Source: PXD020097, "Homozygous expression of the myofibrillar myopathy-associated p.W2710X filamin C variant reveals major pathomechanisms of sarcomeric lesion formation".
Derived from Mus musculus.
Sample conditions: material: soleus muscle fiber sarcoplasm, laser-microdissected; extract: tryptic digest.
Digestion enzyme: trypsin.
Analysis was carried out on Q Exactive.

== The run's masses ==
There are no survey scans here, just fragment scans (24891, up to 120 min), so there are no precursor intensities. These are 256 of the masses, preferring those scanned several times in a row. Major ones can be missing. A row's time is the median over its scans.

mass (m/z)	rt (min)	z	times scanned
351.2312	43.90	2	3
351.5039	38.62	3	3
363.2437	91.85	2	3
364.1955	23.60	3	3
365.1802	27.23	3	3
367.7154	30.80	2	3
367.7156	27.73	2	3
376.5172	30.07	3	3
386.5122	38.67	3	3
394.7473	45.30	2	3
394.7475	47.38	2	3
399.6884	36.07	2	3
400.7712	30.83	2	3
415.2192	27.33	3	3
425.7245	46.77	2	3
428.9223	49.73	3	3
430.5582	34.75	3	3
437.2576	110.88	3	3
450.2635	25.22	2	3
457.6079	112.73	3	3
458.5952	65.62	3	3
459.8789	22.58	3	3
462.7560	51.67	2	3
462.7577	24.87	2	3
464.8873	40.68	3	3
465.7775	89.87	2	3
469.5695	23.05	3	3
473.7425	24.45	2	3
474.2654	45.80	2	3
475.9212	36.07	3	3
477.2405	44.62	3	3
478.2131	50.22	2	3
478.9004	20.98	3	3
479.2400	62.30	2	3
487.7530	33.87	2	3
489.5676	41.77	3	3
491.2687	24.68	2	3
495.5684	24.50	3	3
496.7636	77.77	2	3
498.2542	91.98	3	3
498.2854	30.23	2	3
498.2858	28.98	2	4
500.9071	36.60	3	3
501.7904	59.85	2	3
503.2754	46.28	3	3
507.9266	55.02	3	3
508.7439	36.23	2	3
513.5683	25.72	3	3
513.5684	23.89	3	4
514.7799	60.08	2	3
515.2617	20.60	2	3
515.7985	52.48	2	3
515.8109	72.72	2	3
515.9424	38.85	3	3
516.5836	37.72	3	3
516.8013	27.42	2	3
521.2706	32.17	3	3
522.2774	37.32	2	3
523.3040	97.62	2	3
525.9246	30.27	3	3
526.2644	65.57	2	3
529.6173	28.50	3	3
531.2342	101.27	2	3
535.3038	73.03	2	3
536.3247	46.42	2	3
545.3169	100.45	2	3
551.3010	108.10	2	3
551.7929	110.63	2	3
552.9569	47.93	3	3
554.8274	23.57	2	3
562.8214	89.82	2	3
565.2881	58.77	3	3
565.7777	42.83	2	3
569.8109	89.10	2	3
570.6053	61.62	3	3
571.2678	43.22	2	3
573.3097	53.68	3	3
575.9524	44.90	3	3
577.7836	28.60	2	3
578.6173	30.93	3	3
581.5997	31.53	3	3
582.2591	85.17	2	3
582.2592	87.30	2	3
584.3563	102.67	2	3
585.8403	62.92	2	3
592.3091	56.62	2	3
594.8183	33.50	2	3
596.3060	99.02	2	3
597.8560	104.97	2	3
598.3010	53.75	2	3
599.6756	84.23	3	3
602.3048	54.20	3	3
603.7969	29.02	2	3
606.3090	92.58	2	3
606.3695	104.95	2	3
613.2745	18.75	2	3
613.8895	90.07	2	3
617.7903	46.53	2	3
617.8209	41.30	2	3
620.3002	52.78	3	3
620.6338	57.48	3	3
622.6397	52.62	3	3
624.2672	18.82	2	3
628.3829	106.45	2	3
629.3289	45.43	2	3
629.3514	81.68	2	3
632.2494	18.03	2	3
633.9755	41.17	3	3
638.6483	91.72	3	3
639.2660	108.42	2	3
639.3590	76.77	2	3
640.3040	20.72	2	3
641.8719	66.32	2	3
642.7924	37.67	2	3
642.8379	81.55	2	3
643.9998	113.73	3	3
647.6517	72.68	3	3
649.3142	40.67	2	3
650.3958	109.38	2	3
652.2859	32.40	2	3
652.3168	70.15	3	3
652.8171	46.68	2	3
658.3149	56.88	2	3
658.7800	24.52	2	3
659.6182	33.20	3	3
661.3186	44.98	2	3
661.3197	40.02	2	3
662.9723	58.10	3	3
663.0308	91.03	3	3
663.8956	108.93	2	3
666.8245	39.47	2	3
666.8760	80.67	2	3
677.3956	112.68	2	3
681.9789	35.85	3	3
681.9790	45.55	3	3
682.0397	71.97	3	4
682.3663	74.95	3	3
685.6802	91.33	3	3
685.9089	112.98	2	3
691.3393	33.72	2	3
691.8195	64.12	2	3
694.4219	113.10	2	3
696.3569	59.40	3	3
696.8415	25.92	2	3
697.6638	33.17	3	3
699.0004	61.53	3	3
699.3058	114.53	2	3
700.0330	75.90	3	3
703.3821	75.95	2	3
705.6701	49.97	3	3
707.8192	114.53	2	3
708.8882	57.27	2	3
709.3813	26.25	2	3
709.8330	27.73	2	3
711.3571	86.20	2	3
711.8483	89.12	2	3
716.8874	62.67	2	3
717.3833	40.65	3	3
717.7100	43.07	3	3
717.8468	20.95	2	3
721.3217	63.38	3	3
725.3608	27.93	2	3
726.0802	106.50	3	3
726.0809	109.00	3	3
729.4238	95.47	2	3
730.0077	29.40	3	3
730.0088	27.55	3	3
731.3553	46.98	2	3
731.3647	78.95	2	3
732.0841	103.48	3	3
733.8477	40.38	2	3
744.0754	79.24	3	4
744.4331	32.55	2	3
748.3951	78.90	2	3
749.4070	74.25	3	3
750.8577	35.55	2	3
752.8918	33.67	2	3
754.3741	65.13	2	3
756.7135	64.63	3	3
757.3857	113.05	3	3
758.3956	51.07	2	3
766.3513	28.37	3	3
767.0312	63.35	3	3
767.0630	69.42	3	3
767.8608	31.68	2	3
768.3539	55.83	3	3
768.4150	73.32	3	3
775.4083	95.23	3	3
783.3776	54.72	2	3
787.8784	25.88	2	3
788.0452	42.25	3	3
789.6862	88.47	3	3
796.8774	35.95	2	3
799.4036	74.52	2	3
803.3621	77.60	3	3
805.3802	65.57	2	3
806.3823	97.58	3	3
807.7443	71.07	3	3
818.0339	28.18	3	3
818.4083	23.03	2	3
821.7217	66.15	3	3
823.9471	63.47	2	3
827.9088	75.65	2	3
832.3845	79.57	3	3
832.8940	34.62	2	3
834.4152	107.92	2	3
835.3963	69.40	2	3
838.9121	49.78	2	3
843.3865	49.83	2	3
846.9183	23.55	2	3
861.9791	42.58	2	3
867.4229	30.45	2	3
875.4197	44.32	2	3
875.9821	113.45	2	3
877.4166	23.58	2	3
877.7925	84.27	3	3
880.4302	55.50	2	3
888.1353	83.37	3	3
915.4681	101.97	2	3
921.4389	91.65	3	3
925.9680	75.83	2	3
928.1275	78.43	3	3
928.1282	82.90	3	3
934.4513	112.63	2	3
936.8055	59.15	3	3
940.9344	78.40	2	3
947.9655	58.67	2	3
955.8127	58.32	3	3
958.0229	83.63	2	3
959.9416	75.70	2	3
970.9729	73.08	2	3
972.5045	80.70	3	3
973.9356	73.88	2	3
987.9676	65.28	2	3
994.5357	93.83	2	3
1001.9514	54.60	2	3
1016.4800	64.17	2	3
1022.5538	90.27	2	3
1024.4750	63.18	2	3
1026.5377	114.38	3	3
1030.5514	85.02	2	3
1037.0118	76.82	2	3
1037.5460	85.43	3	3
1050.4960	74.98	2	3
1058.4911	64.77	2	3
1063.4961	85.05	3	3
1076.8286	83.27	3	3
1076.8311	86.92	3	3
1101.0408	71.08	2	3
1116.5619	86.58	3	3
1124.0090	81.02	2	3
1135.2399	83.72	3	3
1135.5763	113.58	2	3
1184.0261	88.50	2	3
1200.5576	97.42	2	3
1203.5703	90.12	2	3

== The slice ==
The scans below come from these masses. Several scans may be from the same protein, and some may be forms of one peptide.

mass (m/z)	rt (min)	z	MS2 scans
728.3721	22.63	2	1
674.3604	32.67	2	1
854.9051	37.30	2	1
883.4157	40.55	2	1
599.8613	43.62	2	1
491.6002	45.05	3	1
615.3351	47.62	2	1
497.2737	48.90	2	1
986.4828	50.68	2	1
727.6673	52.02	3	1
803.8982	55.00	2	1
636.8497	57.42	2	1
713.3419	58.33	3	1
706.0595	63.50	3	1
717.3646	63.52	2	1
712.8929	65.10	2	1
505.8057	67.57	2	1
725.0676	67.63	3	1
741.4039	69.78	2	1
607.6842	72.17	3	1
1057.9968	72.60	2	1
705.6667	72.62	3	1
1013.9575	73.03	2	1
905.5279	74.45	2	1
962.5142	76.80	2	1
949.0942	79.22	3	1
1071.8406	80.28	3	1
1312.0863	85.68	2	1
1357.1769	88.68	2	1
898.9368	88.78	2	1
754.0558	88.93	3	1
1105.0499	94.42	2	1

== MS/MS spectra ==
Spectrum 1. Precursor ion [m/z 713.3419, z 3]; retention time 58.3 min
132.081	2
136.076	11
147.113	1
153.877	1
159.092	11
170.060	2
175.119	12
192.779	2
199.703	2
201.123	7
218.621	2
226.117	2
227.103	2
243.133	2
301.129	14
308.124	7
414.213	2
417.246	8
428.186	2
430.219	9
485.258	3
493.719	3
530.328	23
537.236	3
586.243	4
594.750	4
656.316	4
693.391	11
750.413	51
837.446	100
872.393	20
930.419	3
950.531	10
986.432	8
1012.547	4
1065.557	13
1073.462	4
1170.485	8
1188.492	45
Interpreted peaks:
- y1+, 175.12
- y3+, 417.25
- y4+, 530.33
- y5+, 693.39
- y6+, 750.41
- y7+, 837.45
- y8+, 950.53
- y9+, 1065.56
- b3+, 430.22
- b5+, 656.32
- b7+, 872.39
- b9+, 986.43
- b9++, 493.72
- b10+, 1073.46
- b10++, 537.24
- b11+, 1188.49
- b11++, 594.75
- b7-NH3++, 428.19
- b11-H2O+, 1170.49
- internal-IS, 201.12
- internal-PE, 227.10
- internal-IE, 243.13
- internal-SGY, 308.12
- imm(Y), 136.08
- imm(W), 159.09
Candidate peptides:
  WSRPETDGGSDISGYIIER (very high, 99%)

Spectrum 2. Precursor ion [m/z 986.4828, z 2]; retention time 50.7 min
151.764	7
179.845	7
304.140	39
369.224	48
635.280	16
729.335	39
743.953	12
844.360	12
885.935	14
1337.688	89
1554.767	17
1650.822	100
Interpreted peaks:
- y3+, 369.22
- y6+, 729.34
- y7+, 844.36
- y12+, 1337.69
- y15+, 1650.82
- b6+, 635.28
- y16-NH3++, 885.94
- b3-H2O+, 304.14
Candidate peptides:
  PSHPSEPVLAIDAC(cam)EPPR (high, 90%)

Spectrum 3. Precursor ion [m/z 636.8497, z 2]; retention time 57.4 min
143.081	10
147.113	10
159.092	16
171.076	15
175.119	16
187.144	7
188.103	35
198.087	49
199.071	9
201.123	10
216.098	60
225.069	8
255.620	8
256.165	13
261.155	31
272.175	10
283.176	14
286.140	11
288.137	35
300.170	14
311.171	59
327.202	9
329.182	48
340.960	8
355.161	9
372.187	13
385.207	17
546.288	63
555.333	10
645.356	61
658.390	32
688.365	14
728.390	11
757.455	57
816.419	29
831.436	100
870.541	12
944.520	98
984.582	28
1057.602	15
Interpreted peaks:
- y1+, 147.11
- y2+, 261.16
- y4+, 546.29
- y5+, 645.36
- y6+, 831.44
- y7+, 944.52
- y8+, 1057.60
- b2+, 216.10
- b3+, 329.18
- y3-H2O+, 372.19
- b2-H2O+, 198.09
- b2-NH3+, 199.07
- b3-H2O+, 311.17
- a2+, 188.10
- internal-VK(fo), 256.17
- internal-LW-CO, 272.18
- internal-K(fo)E, 286.14
- internal-LW, 300.17
- internal-VK(fo)E, 385.21
- imm(W), 159.09
Candidate peptides:
  NTILWVK(fo)ENK (high, 90%)

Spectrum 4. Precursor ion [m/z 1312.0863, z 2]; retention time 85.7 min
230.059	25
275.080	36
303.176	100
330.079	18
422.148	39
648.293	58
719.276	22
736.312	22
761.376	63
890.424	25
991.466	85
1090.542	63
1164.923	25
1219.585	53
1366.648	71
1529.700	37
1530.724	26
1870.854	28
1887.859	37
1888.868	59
Interpreted peaks:
- y2+, 303.18
- y5+, 648.29
- y6+, 761.38
- y7+, 890.42
- y8+, 991.47
- y9+, 1090.54
- y10+, 1219.59
- y11+, 1366.65
- y12+, 1529.70
- y15+, 1887.86
- b2+, 275.08
- b3+, 422.15
- b6+, 736.31
- b6-NH3+, 719.28
- y15+ M+1, 1888.87
Candidate peptides:
  C(cam)NFTNVQETYFEVTELTEDQR (very high, 99%)

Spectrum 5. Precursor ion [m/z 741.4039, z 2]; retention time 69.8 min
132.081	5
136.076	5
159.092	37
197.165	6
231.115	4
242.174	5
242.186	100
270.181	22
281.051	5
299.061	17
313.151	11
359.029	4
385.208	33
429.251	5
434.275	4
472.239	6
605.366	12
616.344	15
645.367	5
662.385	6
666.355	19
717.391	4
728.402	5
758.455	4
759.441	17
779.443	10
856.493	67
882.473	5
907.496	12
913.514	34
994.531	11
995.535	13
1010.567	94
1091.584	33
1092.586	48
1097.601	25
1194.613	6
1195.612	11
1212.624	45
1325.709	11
Interpreted peaks:
- y5+, 605.37
- y6+, 662.39
- y7+, 759.44
- y8+, 856.49
- y9+, 913.51
- y10+, 1010.57
- y11+, 1097.60
- y12+, 1212.62
- y13+, 1325.71
- b2+, 270.18
- b3+, 385.21
- b4+, 472.24
- y12-H2O+, 1194.61
- a2+, 242.19
Candidate peptides:
  (cam)-VLDSPGPPGPITFK (moderate, 75%)
  other (very low, 25%)

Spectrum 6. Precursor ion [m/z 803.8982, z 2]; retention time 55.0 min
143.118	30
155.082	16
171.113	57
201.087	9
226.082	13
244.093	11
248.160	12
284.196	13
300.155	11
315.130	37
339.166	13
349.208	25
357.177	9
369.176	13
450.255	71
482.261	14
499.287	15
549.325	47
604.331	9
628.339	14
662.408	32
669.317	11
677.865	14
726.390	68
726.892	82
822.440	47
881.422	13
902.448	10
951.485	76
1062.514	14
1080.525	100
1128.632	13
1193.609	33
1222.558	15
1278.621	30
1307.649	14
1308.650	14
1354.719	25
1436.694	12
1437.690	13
Interpreted peaks:
- y2+, 248.16
- y3+, 349.21
- y4+, 450.26
- y5+, 549.33
- y6+, 662.41
- y7+, 822.44
- y8+, 951.49
- y9+, 1080.53
- y10+, 1193.61
- y11+, 1307.65
- y12+, 1436.69
- b2+, 171.11
- b3+, 300.16
- y9-H2O+, 1062.51
- a2+, 143.12
- internal-AE, 201.09
- internal-EN-H2O, 226.08
- internal-EN, 244.09
- internal-AEN, 315.13
- internal-ENL-H2O, 339.17
- internal-ENL, 357.18
- y11+ M+1, 1308.65
- y12+ M+1, 1437.69
Candidate peptides:
  VAENLEEC(cam)IVTTTK (high, 90%)

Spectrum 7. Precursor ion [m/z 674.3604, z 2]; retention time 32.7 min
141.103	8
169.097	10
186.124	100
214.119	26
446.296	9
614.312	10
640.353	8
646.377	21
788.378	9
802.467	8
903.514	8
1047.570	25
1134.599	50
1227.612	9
Interpreted peaks:
- y4+, 446.30
- y6+, 646.38
- y7+, 802.47
- y8+, 903.51
- y10+, 1047.57
- y11+, 1134.60
- b2+, 214.12
- a2+, 186.12
Candidate peptides:
  NVSGSTK(fo)AEVTVK (high, 90%)

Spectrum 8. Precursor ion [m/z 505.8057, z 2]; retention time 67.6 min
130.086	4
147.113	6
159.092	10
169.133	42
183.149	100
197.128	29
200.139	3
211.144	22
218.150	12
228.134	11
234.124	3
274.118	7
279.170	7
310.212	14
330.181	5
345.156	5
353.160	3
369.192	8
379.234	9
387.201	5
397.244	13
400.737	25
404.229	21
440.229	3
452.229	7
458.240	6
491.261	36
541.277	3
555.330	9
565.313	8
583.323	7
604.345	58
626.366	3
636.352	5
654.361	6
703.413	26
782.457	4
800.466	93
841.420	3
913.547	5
Interpreted peaks:
- y1+, 147.11
- y2+, 218.15
- y3+, 404.23
- y4+, 491.26
- y5+, 604.35
- y6+, 703.41
- y7+, 800.47
- y7++, 400.74
- y8+, 913.55
- b2+, 211.14
- y1-NH3+, 130.09
- y2-H2O+, 200.14
- y3-NH3+, 387.20
- y7-H2O+, 782.46
- a2+, 183.15
- internal-PV-CO, 169.13
- internal-PV, 197.13
- internal-SW, 274.12
- internal-LPV, 310.21
- internal-SWA, 345.16
- internal-PVIS, 397.24
- internal-ISWA, 458.24
- internal-PVISW, 583.32
- internal-PVISWA, 654.36
- imm(W), 159.09
Candidate peptides:
  PLPVISWAK (very high, 99%)

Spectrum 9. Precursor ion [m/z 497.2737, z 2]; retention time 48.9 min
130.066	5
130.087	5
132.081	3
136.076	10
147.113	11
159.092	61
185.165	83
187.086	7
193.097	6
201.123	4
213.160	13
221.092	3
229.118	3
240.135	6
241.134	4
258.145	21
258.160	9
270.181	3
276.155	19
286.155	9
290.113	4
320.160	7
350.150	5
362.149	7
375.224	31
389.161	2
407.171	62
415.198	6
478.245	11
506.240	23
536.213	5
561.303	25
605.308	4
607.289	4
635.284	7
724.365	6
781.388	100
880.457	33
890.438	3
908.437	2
Interpreted peaks:
- y1+, 147.11
- y2+, 276.16
- y3+, 375.22
- y4+, 561.30
- y5+, 724.37
- y6+, 781.39
- y7+, 880.46
- b2+, 213.16
- b3+, 270.18
- y1-NH3+, 130.09
- y2-H2O+, 258.15
- a2+, 185.17
- internal-GY-CO, 193.10
- internal-VE-CO, 201.12
- internal-GY, 221.09
- internal-VE, 229.12
- internal-WV-CO, 258.16
- internal-WV, 286.16
- internal-VGY, 320.16
- internal-YW, 350.15
- internal-GYW, 407.17
- internal-WVE, 415.20
- internal-VGYW, 506.24
- imm(Y), 136.08
- imm(W), 159.09
Candidate peptides:
  IVGYWVEK (very high, 99%)

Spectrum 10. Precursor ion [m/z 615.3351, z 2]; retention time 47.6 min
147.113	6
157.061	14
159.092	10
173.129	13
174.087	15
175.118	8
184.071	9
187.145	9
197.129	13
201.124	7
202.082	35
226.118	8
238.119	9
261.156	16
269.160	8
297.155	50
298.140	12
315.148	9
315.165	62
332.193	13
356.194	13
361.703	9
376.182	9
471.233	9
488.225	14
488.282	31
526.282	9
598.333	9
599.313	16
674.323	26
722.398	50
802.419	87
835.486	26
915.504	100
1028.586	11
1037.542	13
Interpreted peaks:
- y1+, 147.11
- y2+, 261.16
- y3+, 332.19
- y4+, 488.28
- y6+, 802.42
- y7+, 915.50
- y8+, 1028.59
- b2+, 202.08
- b3+, 315.17
- y5-NH3+, 599.31
- b2-H2O+, 184.07
- b3-H2O+, 297.16
- b3-NH3+, 298.14
- a2+, 174.09
- internal-SI-CO, 173.13
- internal-SI, 201.12
- internal-QK(fo)A, 356.19
- internal-WQK(fo), 471.23
- imm(W), 159.09
Candidate peptides:
  NSILWQK(fo)ANK (high, 90%)

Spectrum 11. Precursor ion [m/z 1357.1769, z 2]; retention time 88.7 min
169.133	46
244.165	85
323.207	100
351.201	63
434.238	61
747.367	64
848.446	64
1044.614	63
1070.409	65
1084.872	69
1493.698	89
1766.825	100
Interpreted peaks:
- y2+, 244.17
- y6+, 747.37
- y13+, 1493.70
- y16+, 1766.83
- b4+, 351.20
- b9+, 848.45
- b5-H2O+, 434.24
- a4+, 323.21
Candidate peptides:
  PGPVTGPIEVSSVSAESC(cam)VLSWTEPK (low, 60%)
  other (low, 40%)

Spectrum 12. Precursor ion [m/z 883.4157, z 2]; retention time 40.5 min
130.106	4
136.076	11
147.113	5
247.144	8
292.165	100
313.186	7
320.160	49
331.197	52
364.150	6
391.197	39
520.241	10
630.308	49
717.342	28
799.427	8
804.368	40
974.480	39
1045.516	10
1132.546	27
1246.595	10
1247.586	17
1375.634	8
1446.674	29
Interpreted peaks:
- y1+, 147.11
- y3+, 331.20
- y6+, 630.31
- y7+, 717.34
- y8+, 804.37
- y10+, 974.48
- y11+, 1045.52
- y12+, 1132.55
- y13+, 1246.60
- y14+, 1375.63
- y15+, 1446.67
- b2+, 320.16
- b3+, 391.20
- b4+, 520.24
- y3-H2O+, 313.19
- a2+, 292.17
- internal-YAE, 364.15
- imm(Y), 136.08
Candidate peptides:
  (cam)-VYAENSAGLSSPSDPSK (moderate, 70%)
  other (very low, 30%)

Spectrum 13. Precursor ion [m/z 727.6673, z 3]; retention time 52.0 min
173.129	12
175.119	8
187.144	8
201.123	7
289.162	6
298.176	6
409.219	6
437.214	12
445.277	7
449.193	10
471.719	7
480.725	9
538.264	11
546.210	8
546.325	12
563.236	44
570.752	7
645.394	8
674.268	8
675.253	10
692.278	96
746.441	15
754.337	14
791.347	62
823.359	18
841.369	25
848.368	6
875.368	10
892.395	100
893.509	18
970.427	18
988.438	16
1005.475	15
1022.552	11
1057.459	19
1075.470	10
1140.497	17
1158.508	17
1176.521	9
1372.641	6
Interpreted peaks:
- y1+, 175.12
- y2+, 289.16
- y3+, 449.19
- y4+, 563.24
- y5+, 692.28
- y6+, 791.35
- y7+, 892.40
- y8+, 1005.48
- b4+, 437.21
- b5+, 538.26
- b7+, 754.34
- b8+, 841.37
- b9+, 988.44
- b10+, 1075.47
- b11+, 1176.52
- y4-NH3+, 546.21
- y5-H2O+, 674.27
- y5-NH3+, 675.25
- y7-NH3+, 875.37
- b8-H2O+, 823.36
- b9-H2O+, 970.43
- b10-H2O+, 1057.46
- b11-H2O+, 1158.51
- b13-H2O+, 1372.64
- a4+, 409.22
- internal-TV-CO, 173.13
- internal-TV, 201.12
Candidate peptides:
  ADIHTTDSFSTLTVENC(cam)NR (very high, 99%)

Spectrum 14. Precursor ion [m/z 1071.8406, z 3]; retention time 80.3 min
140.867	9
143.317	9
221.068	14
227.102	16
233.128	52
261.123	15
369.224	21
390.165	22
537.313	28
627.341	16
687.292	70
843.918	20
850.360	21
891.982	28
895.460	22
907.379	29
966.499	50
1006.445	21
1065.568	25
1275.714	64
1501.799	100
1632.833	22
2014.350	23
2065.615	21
Interpreted peaks:
- y3+, 369.22
- y5+, 537.31
- y8+, 895.46
- y9+, 966.50
- y10+, 1065.57
- y12+, 1275.71
- y14+, 1501.80
- y15+, 1632.83
- b6+, 687.29
- b7+, 850.36
- b8+, 907.38
- b9+, 1006.45
- internal-EP, 227.10
- internal-PY-CO, 233.13
- internal-PY, 261.12
- internal-EPY, 390.17
Candidate peptides:
  (cam)-VSAENEYGVGEPYEMPEPIVATEQPAPPR (very low, 35%)
  other (moderate, 65%)

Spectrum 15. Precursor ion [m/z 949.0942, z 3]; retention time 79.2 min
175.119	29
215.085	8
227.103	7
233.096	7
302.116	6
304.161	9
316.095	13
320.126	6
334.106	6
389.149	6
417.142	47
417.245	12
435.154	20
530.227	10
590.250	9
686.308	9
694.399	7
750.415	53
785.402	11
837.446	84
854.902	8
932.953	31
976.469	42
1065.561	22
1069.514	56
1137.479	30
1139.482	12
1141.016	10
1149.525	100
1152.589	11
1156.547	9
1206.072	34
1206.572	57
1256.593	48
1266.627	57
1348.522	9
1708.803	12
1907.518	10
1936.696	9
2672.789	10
Against scan 1, the neutral mass is about 707.26 Da heavier. Shared peaks include scan 1's y1+, y3+, y6+, y7+ and y9+. Moved by the same mass: scan 1's b3+ to 1137.48 (b9+ here).
Interpreted peaks:
- y1+, 175.12
- y2+, 304.16
- y3+, 417.25
- y6+, 750.42
- y7+, 837.45
- y9+, 1065.56
- y10+, 1152.59
- y12+, 1266.63
- y16+, 1708.80
- y16++, 854.90
- y17++, 932.95
- y18++, 976.47
- y19++, 1069.51
- y20++, 1149.53
- y21++, 1206.07
- y22++, 1256.59
- b3+, 334.11
- b4+, 435.15
- b9+, 1137.48
- y20-NH3++, 1141.02
- b3-H2O+, 316.10
- b4-H2O+, 417.14
- b5-H2O+, 530.23
- internal-MT-H2O, 215.09
- internal-PE, 227.10
- internal-MT, 233.10
- internal-SMT-H2O, 302.12
- internal-SMT, 320.13
- internal-C(cam)WSR, 590.25
- y21++ M+1, 1206.57
Candidate peptides:
  DSMTLC(cam)WSRPETDGGSDISGYIIER (very high, 99%)

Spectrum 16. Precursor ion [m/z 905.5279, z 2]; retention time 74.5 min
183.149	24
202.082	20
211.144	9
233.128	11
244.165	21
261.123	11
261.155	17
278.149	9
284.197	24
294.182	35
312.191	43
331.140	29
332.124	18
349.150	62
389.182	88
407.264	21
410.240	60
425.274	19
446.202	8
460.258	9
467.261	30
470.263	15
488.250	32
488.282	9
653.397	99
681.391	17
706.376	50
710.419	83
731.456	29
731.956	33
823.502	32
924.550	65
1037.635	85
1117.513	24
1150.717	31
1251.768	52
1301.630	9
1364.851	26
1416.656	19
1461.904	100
Interpreted peaks:
- y2+, 244.17
- y6+, 653.40
- y7+, 710.42
- y8+, 823.50
- y9+, 924.55
- y10+, 1037.64
- y11+, 1150.72
- y12+, 1251.77
- y13+, 1364.85
- y14+, 1461.90
- y14++, 731.46
- b2+, 202.08
- b3+, 349.15
- b4+, 446.20
- b3-H2O+, 331.14
- b3-NH3+, 332.12
- internal-PI-CO, 183.15
- internal-PI, 211.14
- internal-PIT-H2O, 294.18
- internal-PIT, 312.19
- internal-PPSK, 410.24
- internal-PITI, 425.27
- y14++ M+1, 731.96
Candidate peptides:
  NSFPITIITLGPPSKPK (very high, 99%)

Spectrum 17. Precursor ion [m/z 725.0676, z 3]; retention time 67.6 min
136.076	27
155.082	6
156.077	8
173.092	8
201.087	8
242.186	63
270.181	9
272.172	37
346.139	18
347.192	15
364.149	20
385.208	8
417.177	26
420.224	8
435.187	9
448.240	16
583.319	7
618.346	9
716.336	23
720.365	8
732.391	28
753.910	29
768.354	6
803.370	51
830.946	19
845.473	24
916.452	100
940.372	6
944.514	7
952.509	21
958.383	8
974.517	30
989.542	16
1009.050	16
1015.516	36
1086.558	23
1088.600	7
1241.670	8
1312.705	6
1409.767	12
Interpreted peaks:
- y3+, 347.19
- y4+, 448.24
- y6+, 618.35
- y7+, 732.39
- y8+, 845.47
- y9+, 974.52
- y12+, 1241.67
- y13+, 1312.71
- y14+, 1409.77
- y15++, 753.91
- y17++, 830.95
- y19++, 952.51
- y20++, 1009.05
- b2+, 270.18
- b3+, 385.21
- b10+, 989.54
- a2+, 242.19
- internal-PG, 155.08
- internal-TA, 173.09
- internal-AE, 201.09
- internal-PGPPA, 420.22
Candidate peptides:
  (cam)-VLDKPGPPAGPLEINGLTAEK (high, 85%)
  other (very low, 15%)

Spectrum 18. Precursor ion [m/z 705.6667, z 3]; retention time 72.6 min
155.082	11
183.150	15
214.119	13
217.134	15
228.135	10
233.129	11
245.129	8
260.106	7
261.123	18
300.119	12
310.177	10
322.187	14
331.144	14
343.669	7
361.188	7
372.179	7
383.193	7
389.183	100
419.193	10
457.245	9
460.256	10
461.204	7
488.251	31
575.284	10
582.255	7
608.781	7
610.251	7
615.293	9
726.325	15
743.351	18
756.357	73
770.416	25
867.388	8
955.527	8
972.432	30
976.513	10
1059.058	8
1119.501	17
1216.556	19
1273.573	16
Interpreted peaks:
- y2+, 310.18
- y3+, 457.25
- y6+, 756.36
- y8+, 972.43
- y9+, 1119.50
- y10+, 1216.56
- y10++, 608.78
- y11+, 1273.57
- b2+, 260.11
- b3+, 331.14
- b6+, 615.29
- b8+, 743.35
- y7-H2O+, 867.39
- b8-NH3+, 726.33
- internal-GVG, 214.12
- internal-AGV, 228.14
- internal-PSD, 300.12
- internal-GPFS, 389.18
- internal-PFSE, 461.20
- internal-PSDFY, 610.25
Candidate peptides:
  VC(cam)AVNAAGVGPFSEPSDFYK (very high, 99%)

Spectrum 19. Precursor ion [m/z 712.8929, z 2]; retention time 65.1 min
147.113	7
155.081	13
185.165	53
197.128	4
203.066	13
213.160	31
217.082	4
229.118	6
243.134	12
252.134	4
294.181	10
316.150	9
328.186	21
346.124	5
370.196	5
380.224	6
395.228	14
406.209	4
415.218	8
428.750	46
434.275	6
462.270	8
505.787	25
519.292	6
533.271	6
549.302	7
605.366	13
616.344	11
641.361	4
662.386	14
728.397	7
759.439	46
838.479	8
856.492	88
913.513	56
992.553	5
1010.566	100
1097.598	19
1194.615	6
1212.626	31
Interpreted peaks:
- y1+, 147.11
- y2+, 294.18
- y3+, 395.23
- y5+, 605.37
- y6+, 662.39
- y7+, 759.44
- y7++, 380.22
- y8+, 856.49
- y8++, 428.75
- y9+, 913.51
- y10+, 1010.57
- y10++, 505.79
- y11+, 1097.60
- y11++, 549.30
- y12+, 1212.63
- b2+, 213.16
- b3+, 328.19
- b4+, 415.22
- y8-H2O+, 838.48
- y10-H2O+, 992.55
- y12-H2O+, 1194.62
- a2+, 185.17
- internal-PG, 155.08
- internal-DS, 203.07
- internal-LD, 229.12
- internal-PGP, 252.13
- internal-LDS, 316.15
- internal-PGPPG, 406.21
- internal-PPGPI, 462.27
Candidate peptides:
  VLDSPGPPGPITFK (very high, 99%)

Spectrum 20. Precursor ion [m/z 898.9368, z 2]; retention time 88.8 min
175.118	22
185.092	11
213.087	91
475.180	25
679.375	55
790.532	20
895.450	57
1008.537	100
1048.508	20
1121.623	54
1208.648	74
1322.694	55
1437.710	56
Interpreted peaks:
- y1+, 175.12
- y5+, 679.38
- y7+, 895.45
- y8+, 1008.54
- y9+, 1121.62
- y10+, 1208.65
- y12+, 1322.69
- y13+, 1437.71
- b2+, 213.09
- b4+, 475.18
- a2+, 185.09
Candidate peptides:
  PDFDGGSIITDYLVER (very high, 99%)

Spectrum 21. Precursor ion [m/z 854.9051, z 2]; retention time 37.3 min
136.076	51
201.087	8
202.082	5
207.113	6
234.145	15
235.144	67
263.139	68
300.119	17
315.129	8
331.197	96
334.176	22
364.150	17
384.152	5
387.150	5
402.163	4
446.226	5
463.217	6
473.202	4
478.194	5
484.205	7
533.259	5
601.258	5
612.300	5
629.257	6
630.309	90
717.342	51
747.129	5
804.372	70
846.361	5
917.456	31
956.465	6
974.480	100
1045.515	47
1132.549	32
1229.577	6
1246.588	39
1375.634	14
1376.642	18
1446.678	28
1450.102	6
Interpreted peaks:
- y2+, 234.15
- y3+, 331.20
- y4+, 446.23
- y5+, 533.26
- y6+, 630.31
- y7+, 717.34
- y8+, 804.37
- y9+, 917.46
- y10+, 974.48
- y11+, 1045.52
- y12+, 1132.55
- y13+, 1246.59
- y14+, 1375.63
- y15+, 1446.68
- b2+, 263.14
- b3+, 334.18
- b4+, 463.22
- y6-H2O+, 612.30
- y10-H2O+, 956.47
- a2+, 235.14
- internal-AE, 201.09
- internal-NS, 202.08
- internal-PSD, 300.12
- internal-AEN, 315.13
- internal-YAE, 364.15
- internal-SPSD, 387.15
- internal-AENS, 402.16
- internal-YAEN, 478.19
- internal-PSDPS, 484.21
- imm(Y), 136.08
- y14+ M+1, 1376.64
Candidate peptides:
  VYAENSAGLSSPSDPSK (very high, 99%)

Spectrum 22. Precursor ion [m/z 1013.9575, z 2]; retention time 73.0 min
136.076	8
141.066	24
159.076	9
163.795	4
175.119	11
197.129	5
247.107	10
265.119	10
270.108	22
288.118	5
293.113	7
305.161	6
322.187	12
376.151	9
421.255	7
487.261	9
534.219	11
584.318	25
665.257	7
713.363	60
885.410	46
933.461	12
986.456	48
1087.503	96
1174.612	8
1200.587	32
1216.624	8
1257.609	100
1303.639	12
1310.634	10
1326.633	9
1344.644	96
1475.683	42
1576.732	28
Interpreted peaks:
- y1+, 175.12
- y2+, 322.19
- y3+, 421.26
- y4+, 584.32
- y5+, 713.36
- y7+, 885.41
- y8+, 986.46
- y9+, 1087.50
- y10+, 1200.59
- y11+, 1257.61
- y12+, 1344.64
- y13+, 1475.68
- y14+, 1576.73
- b2+, 159.08
- b3+, 288.12
- y2-NH3+, 305.16
- y12-H2O+, 1326.63
- b2-H2O+, 141.07
- b3-H2O+, 270.11
- b5-H2O+, 534.22
- b6-H2O+, 665.26
- internal-YT-H2O, 247.11
- internal-YT, 265.12
- internal-EY, 293.11
- imm(Y), 136.08
Candidate peptides:
  GTEYTMSGLTTGDEYVFR (very high, 99%)

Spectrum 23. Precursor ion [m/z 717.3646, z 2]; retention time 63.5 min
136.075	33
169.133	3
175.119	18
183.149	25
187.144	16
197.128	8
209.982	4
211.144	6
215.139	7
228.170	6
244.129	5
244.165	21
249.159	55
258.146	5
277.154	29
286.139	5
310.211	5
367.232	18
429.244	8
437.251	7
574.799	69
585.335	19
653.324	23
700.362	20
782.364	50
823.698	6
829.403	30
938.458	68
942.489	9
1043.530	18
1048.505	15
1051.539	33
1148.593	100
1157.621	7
Interpreted peaks:
- y1+, 175.12
- y3+, 437.25
- y5+, 653.32
- y6+, 782.36
- y7+, 938.46
- y8+, 1051.54
- y9+, 1148.59
- y9++, 574.80
- b3+, 286.14
- a3+, 258.15
- internal-LP-CO, 183.15
- internal-LP, 211.14
- internal-PLK(fo), 367.23
- imm(Y), 136.08
Candidate peptides:
  DGLPLK(fo)ESEYVR (high, 90%)

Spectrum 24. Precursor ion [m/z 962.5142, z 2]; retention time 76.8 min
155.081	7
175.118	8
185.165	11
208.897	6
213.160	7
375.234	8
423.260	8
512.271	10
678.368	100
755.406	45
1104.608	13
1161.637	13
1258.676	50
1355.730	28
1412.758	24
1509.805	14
Against scan 19, the neutral mass is about 499.24 Da heavier. Recurring here: that scan's b2+. Shifted by that mass, divided by the ion's charge: scan 19's y5+ to 1104.61 (y9+ here), y7+ to 1258.68 (y11+ here), y8+ to 1355.73 (y12+ here), y8++ to 678.37 (y12++ here), y9+ to 1412.76 (y13+ here).
Interpreted peaks:
- y1+, 175.12
- y3+, 375.23
- y9+, 1104.61
- y11+, 1258.68
- y12+, 1355.73
- y12++, 678.37
- y13+, 1412.76
- y14+, 1509.81
- y14++, 755.41
- b2+, 213.16
- b5+, 512.27
- a2+, 185.17
- internal-PG, 155.08
Candidate peptides:
  VLDSPGPPGPITFK(fo)DVTR (high, 90%)

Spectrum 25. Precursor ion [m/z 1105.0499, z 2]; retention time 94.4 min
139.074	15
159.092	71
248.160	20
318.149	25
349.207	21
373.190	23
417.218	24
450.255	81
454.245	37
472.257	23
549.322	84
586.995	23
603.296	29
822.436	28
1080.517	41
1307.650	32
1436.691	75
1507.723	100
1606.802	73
Relative to scan 6, this peptide measures about 602.30 Da heavier. The peaks in common include that scan's y2+, y3+, y4+, y5+, y7+, y9+, y11+ and y12+.
Interpreted peaks:
- y2+, 248.16
- y3+, 349.21
- y4+, 450.26
- y5+, 549.32
- y7+, 822.44
- y9+, 1080.52
- y11+, 1307.65
- y12+, 1436.69
- y13+, 1507.72
- y14+, 1606.80
- b4+, 472.26
- b5+, 603.30
- b4-H2O+, 454.25
- internal-SMV, 318.15
- internal-C(cam)IV, 373.19
- imm(W), 159.09
Candidate peptides:
  VVWSMVAENLEEC(cam)IVTTTK (very high, 99%)

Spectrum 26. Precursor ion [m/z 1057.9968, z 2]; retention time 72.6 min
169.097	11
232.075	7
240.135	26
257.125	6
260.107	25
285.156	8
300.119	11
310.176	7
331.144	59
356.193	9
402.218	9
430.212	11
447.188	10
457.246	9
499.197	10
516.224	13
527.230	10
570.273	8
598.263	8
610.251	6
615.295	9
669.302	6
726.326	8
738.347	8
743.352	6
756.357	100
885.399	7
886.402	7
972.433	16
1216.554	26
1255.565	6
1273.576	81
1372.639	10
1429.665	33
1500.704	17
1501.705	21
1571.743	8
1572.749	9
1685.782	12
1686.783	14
The same neutral mass as scan 18, in a different charge state and at about the same time. Recurring here: that scan's b6+, b8+, y2+, y3+, y6+, y8+, y10+ and y11+.
Interpreted peaks:
- y2+, 310.18
- y3+, 457.25
- y6+, 756.36
- y7+, 885.40
- y8+, 972.43
- y10+, 1216.55
- y11+, 1273.58
- y12+, 1372.64
- y13+, 1429.67
- y14+, 1500.70
- y15+, 1571.74
- y16+, 1685.78
- b2+, 260.11
- b3+, 331.14
- b4+, 430.21
- b6+, 615.30
- b8+, 743.35
- y6-H2O+, 738.35
- y11-H2O+, 1255.57
- b5-NH3+, 527.23
- b6-NH3+, 598.26
- b7-NH3+, 669.30
- b8-NH3+, 726.33
- a4+, 402.22
- internal-C(cam)A, 232.08
- internal-NAA, 257.13
- internal-AVN, 285.16
- internal-PSD, 300.12
- internal-AVNA, 356.19
- internal-PSDF, 447.19
- internal-PSDFY, 610.25
- y7+ M+1, 886.40
- y14+ M+1, 1501.71
- y15+ M+1, 1572.75
- y16+ M+1, 1686.78
Candidate peptides:
  VC(cam)AVNAAGVGPFSEPSDFYK (very high, 99%)

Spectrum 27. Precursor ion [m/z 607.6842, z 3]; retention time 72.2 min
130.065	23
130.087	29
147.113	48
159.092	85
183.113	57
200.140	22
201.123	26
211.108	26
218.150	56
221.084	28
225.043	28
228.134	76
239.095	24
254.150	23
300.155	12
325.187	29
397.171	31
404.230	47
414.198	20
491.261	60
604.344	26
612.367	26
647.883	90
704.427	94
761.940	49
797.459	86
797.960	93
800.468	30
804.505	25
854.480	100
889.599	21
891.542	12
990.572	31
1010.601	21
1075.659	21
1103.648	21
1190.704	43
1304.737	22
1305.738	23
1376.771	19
Relative to scan 8, the neutral mass is about 810.43 Da heavier. Recurring here: scan 8's y1+, y2+, y3+, y4+, y5+ and y7+.
Interpreted peaks:
- y1+, 147.11
- y2+, 218.15
- y3+, 404.23
- y4+, 491.26
- y5+, 604.34
- y7+, 800.47
- y9+, 1010.60
- y11++, 612.37
- y12++, 647.88
- y13++, 704.43
- y14++, 761.94
- y15++, 797.46
- y16++, 854.48
- b2+, 228.13
- b4+, 414.20
- y1-NH3+, 130.09
- y2-NH3+, 201.12
- b2-NH3+, 211.11
- b4-NH3+, 397.17
- a2+, 200.14
- internal-ADI, 300.16
- imm(W), 159.09
- y15++ M+1, 797.96
Candidate peptides:
  INADIAGRPLPVISWAK (very high, 99%)

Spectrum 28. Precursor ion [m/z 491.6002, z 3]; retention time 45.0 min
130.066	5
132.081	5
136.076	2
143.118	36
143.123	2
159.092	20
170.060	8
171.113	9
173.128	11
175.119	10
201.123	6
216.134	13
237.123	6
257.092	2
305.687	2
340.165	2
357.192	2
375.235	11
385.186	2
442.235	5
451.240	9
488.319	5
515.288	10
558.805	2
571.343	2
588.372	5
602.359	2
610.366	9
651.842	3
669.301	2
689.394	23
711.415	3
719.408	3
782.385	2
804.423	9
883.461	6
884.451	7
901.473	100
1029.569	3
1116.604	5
Interpreted peaks:
- y1+, 175.12
- y3+, 375.24
- y4+, 488.32
- y5+, 602.36
- y6+, 689.39
- y7+, 804.42
- y8+, 901.47
- y8++, 451.24
- y9+, 1029.57
- y9++, 515.29
- y10+, 1116.60
- y10++, 558.81
- y11++, 651.84
- b2+, 171.11
- b3+, 357.19
- y8-H2O+, 883.46
- y8-NH3+, 884.45
- y8-H2O++, 442.24
- a2+, 143.12
- internal-LS-CO, 173.13
- internal-LS, 201.12
- internal-SK, 216.13
- imm(W), 159.09
Candidate peptides:
  AVWSKPDSNLSIR (very high, 99%)

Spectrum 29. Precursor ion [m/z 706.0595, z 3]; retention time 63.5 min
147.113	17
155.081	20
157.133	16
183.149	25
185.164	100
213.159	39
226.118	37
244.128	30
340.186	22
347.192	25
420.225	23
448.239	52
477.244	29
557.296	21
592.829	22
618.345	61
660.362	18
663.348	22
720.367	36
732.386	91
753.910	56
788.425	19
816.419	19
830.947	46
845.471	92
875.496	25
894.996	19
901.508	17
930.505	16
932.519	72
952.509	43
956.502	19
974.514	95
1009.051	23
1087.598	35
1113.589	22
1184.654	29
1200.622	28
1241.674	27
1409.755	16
Compared with scan 17, this peptide measures about 57.02 Da lighter. Recurring here: that scan's y8+, y9+, y12+, y14+, y15++, y17++, y19++ and y20++. Moved by the same mass: that scan's b2+ to 213.16, b10+ to 932.52.
Interpreted peaks:
- y1+, 147.11
- y3+, 347.19
- y4+, 448.24
- y6+, 618.35
- y7+, 732.39
- y8+, 845.47
- y9+, 974.51
- y10+, 1087.60
- y11+, 1184.65
- y11++, 592.83
- y12+, 1241.67
- y14+, 1409.76
- y15++, 753.91
- y17++, 830.95
- y18++, 895.00
- y19++, 952.51
- y20++, 1009.05
- b2+, 213.16
- b9+, 875.50
- b10+, 932.52
- y9-H2O+, 956.50
- a2+, 185.16
- internal-PG, 155.08
- internal-PAG, 226.12
- internal-DK, 244.13
- internal-PLE, 340.19
- internal-PGPPA, 420.23
- internal-PGPPAG, 477.24
Candidate peptides:
  VLDKPGPPAGPLEINGLTAEK (very high, 99%)
Likely also present: IVSPDLQLDASVR (2+, m/z 706.89): y6+ 660.36, y7+ 788.43, y8+ 901.51, y10+ 1113.59, y11+ 1200.62

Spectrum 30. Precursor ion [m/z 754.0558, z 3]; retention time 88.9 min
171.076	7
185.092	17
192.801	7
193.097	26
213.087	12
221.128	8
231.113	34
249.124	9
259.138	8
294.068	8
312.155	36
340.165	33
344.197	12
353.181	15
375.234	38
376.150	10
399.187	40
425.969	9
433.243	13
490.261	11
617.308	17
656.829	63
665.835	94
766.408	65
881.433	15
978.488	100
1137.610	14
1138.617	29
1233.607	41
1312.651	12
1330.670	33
Interpreted peaks:
- y3+, 375.23
- y4+, 490.26
- y6+, 766.41
- y7+, 881.43
- y8+, 978.49
- y11+, 1233.61
- y11++, 617.31
- y12+, 1330.67
- y12++, 665.84
- b2+, 249.12
- b4+, 433.24
- y2-NH3+, 259.14
- y12-H2O+, 1312.65
- y12-H2O++, 656.83
- b2-H2O+, 231.11
- b3-H2O+, 344.20
- a2+, 221.13
- internal-SP, 185.09
- internal-DP, 213.09
- internal-PVD, 312.16
- internal-PPGT, 353.18
- internal-PDY, 376.15
- internal-SPVD, 399.19
Candidate peptides:
  FTLAVSPVDPPGTPDYIDVTR (high, 90%)

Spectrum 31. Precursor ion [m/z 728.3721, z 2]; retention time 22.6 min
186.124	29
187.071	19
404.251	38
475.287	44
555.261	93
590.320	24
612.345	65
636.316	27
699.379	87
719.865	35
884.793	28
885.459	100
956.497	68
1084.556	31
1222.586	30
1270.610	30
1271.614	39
Interpreted peaks:
- y4+, 404.25
- y5+, 475.29
- y6+, 612.35
- y7+, 699.38
- y8+, 885.46
- y9+, 956.50
- y10+, 1084.56
- y12+, 1270.61
- b2+, 186.12
- b11++, 555.26
- b12+, 1222.59
- parent-NH3++, 719.87
- internal-GE, 187.07
- y12+ M+1, 1271.61
Candidate peptides:
  GKGEQAWSHAGISK (very high, 99%)

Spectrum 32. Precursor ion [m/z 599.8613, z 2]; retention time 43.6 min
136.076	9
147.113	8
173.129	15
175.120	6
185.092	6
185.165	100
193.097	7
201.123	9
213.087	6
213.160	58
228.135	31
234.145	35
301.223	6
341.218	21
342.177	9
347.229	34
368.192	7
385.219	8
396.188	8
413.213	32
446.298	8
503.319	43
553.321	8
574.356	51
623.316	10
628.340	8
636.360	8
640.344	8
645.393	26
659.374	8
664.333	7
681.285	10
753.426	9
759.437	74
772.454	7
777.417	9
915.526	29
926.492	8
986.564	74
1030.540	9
Interpreted peaks:
- y1+, 147.11
- y2+, 234.15
- y3+, 347.23
- y4+, 446.30
- y5+, 503.32
- y6+, 574.36
- y7+, 645.39
- y8+, 759.44
- y9+, 915.53
- y10+, 986.56
- b2+, 213.16
- b8+, 753.43
- a2+, 185.17
- internal-IS-CO, 173.13
- internal-IS, 201.12
- internal-AK(fo), 228.14
- internal-LAK(fo), 341.22
- internal-AK(fo)N, 342.18
- internal-AK(fo)NA, 413.21
Candidate peptides:
  VLAK(fo)NAAGVISK (high, 90%)

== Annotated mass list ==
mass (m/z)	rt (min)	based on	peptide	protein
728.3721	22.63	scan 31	GKGEQAWSHAGISK	Ttn
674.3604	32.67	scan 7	NVSGSTK(fo)AEVTVK	Ttn
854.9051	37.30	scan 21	VYAENSAGLSSPSDPSK	Ttn
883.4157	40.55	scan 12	(cam)-VYAENSAGLSSPSDPSK (uncertain)	Ttn, if the peptide is right
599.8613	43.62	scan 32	VLAK(fo)NAAGVISK	Ttn
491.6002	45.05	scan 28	AVWSKPDSNLSIR	Ttn
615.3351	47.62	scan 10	NSILWQK(fo)ANK	Ttn
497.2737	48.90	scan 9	IVGYWVEK	Ttn
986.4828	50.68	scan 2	PSHPSEPVLAIDAC(cam)EPPR	Ttn
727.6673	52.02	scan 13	ADIHTTDSFSTLTVENC(cam)NR	Ttn
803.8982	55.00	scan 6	VAENLEEC(cam)IVTTTK	Ttn
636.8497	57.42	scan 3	NTILWVK(fo)ENK	Ttn
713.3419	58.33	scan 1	WSRPETDGGSDISGYIIER	Ttn
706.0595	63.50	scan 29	VLDKPGPPAGPLEINGLTAEK	Ttn
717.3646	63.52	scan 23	DGLPLK(fo)ESEYVR	Ttn
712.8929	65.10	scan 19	VLDSPGPPGPITFK	Ttn
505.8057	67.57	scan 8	PLPVISWAK	Ttn
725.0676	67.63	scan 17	(cam)-VLDKPGPPAGPLEINGLTAEK	Ttn
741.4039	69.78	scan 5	(cam)-VLDSPGPPGPITFK (uncertain)	Ttn, if the peptide is right
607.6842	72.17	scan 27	INADIAGRPLPVISWAK	Ttn
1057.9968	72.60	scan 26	VC(cam)AVNAAGVGPFSEPSDFYK	Ttn
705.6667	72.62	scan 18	VC(cam)AVNAAGVGPFSEPSDFYK	Ttn
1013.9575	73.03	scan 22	GTEYTMSGLTTGDEYVFR	Ttn
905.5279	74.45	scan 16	NSFPITIITLGPPSKPK	Ttn
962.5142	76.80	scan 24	VLDSPGPPGPITFK(fo)DVTR	Ttn
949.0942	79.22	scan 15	DSMTLC(cam)WSRPETDGGSDISGYIIER	Ttn
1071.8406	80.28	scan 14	(cam)-VSAENEYGVGEPYEMPEPIVATEQPAPPR (only a guess)	Ttn, if the peptide is right
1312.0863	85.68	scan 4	C(cam)NFTNVQETYFEVTELTEDQR	Ttn
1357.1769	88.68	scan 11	PGPVTGPIEVSSVSAESC(cam)VLSWTEPK (uncertain)	Ttn, if the peptide is right
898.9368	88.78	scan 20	PDFDGGSIITDYLVER	Ttn
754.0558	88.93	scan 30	FTLAVSPVDPPGTPDYIDVTR	Ttn
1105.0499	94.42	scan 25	VVWSMVAENLEEC(cam)IVTTTK	Ttn

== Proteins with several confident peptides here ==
- Scans 1, 2, 3, 4, 6, 7, 8, 9, 10, 13, 15, 16, 17, 18, 19, 20, 21, 22, 23, 24, 25, 26, 27, 28, 29, 30, 31 and 32: 26 peptides of Titin (Ttn, A2ASS6). These scans cover residues 27523-27543, 27598-27614, 27668-27688, 27786-27810, 27928-27945, 28501-28510, 28544-28561, 28800-28818, 28929-28948, 29275-29290, 29292-29305, 29389-29400, 29434-29450, 29620-29657, 29824-29836, 30178-30209, 30234-30251, 30661-30668, 30672-30681 and 30805-30816 of its 35213 residues. Scans 5, 11, 12 and 14 may belong here too.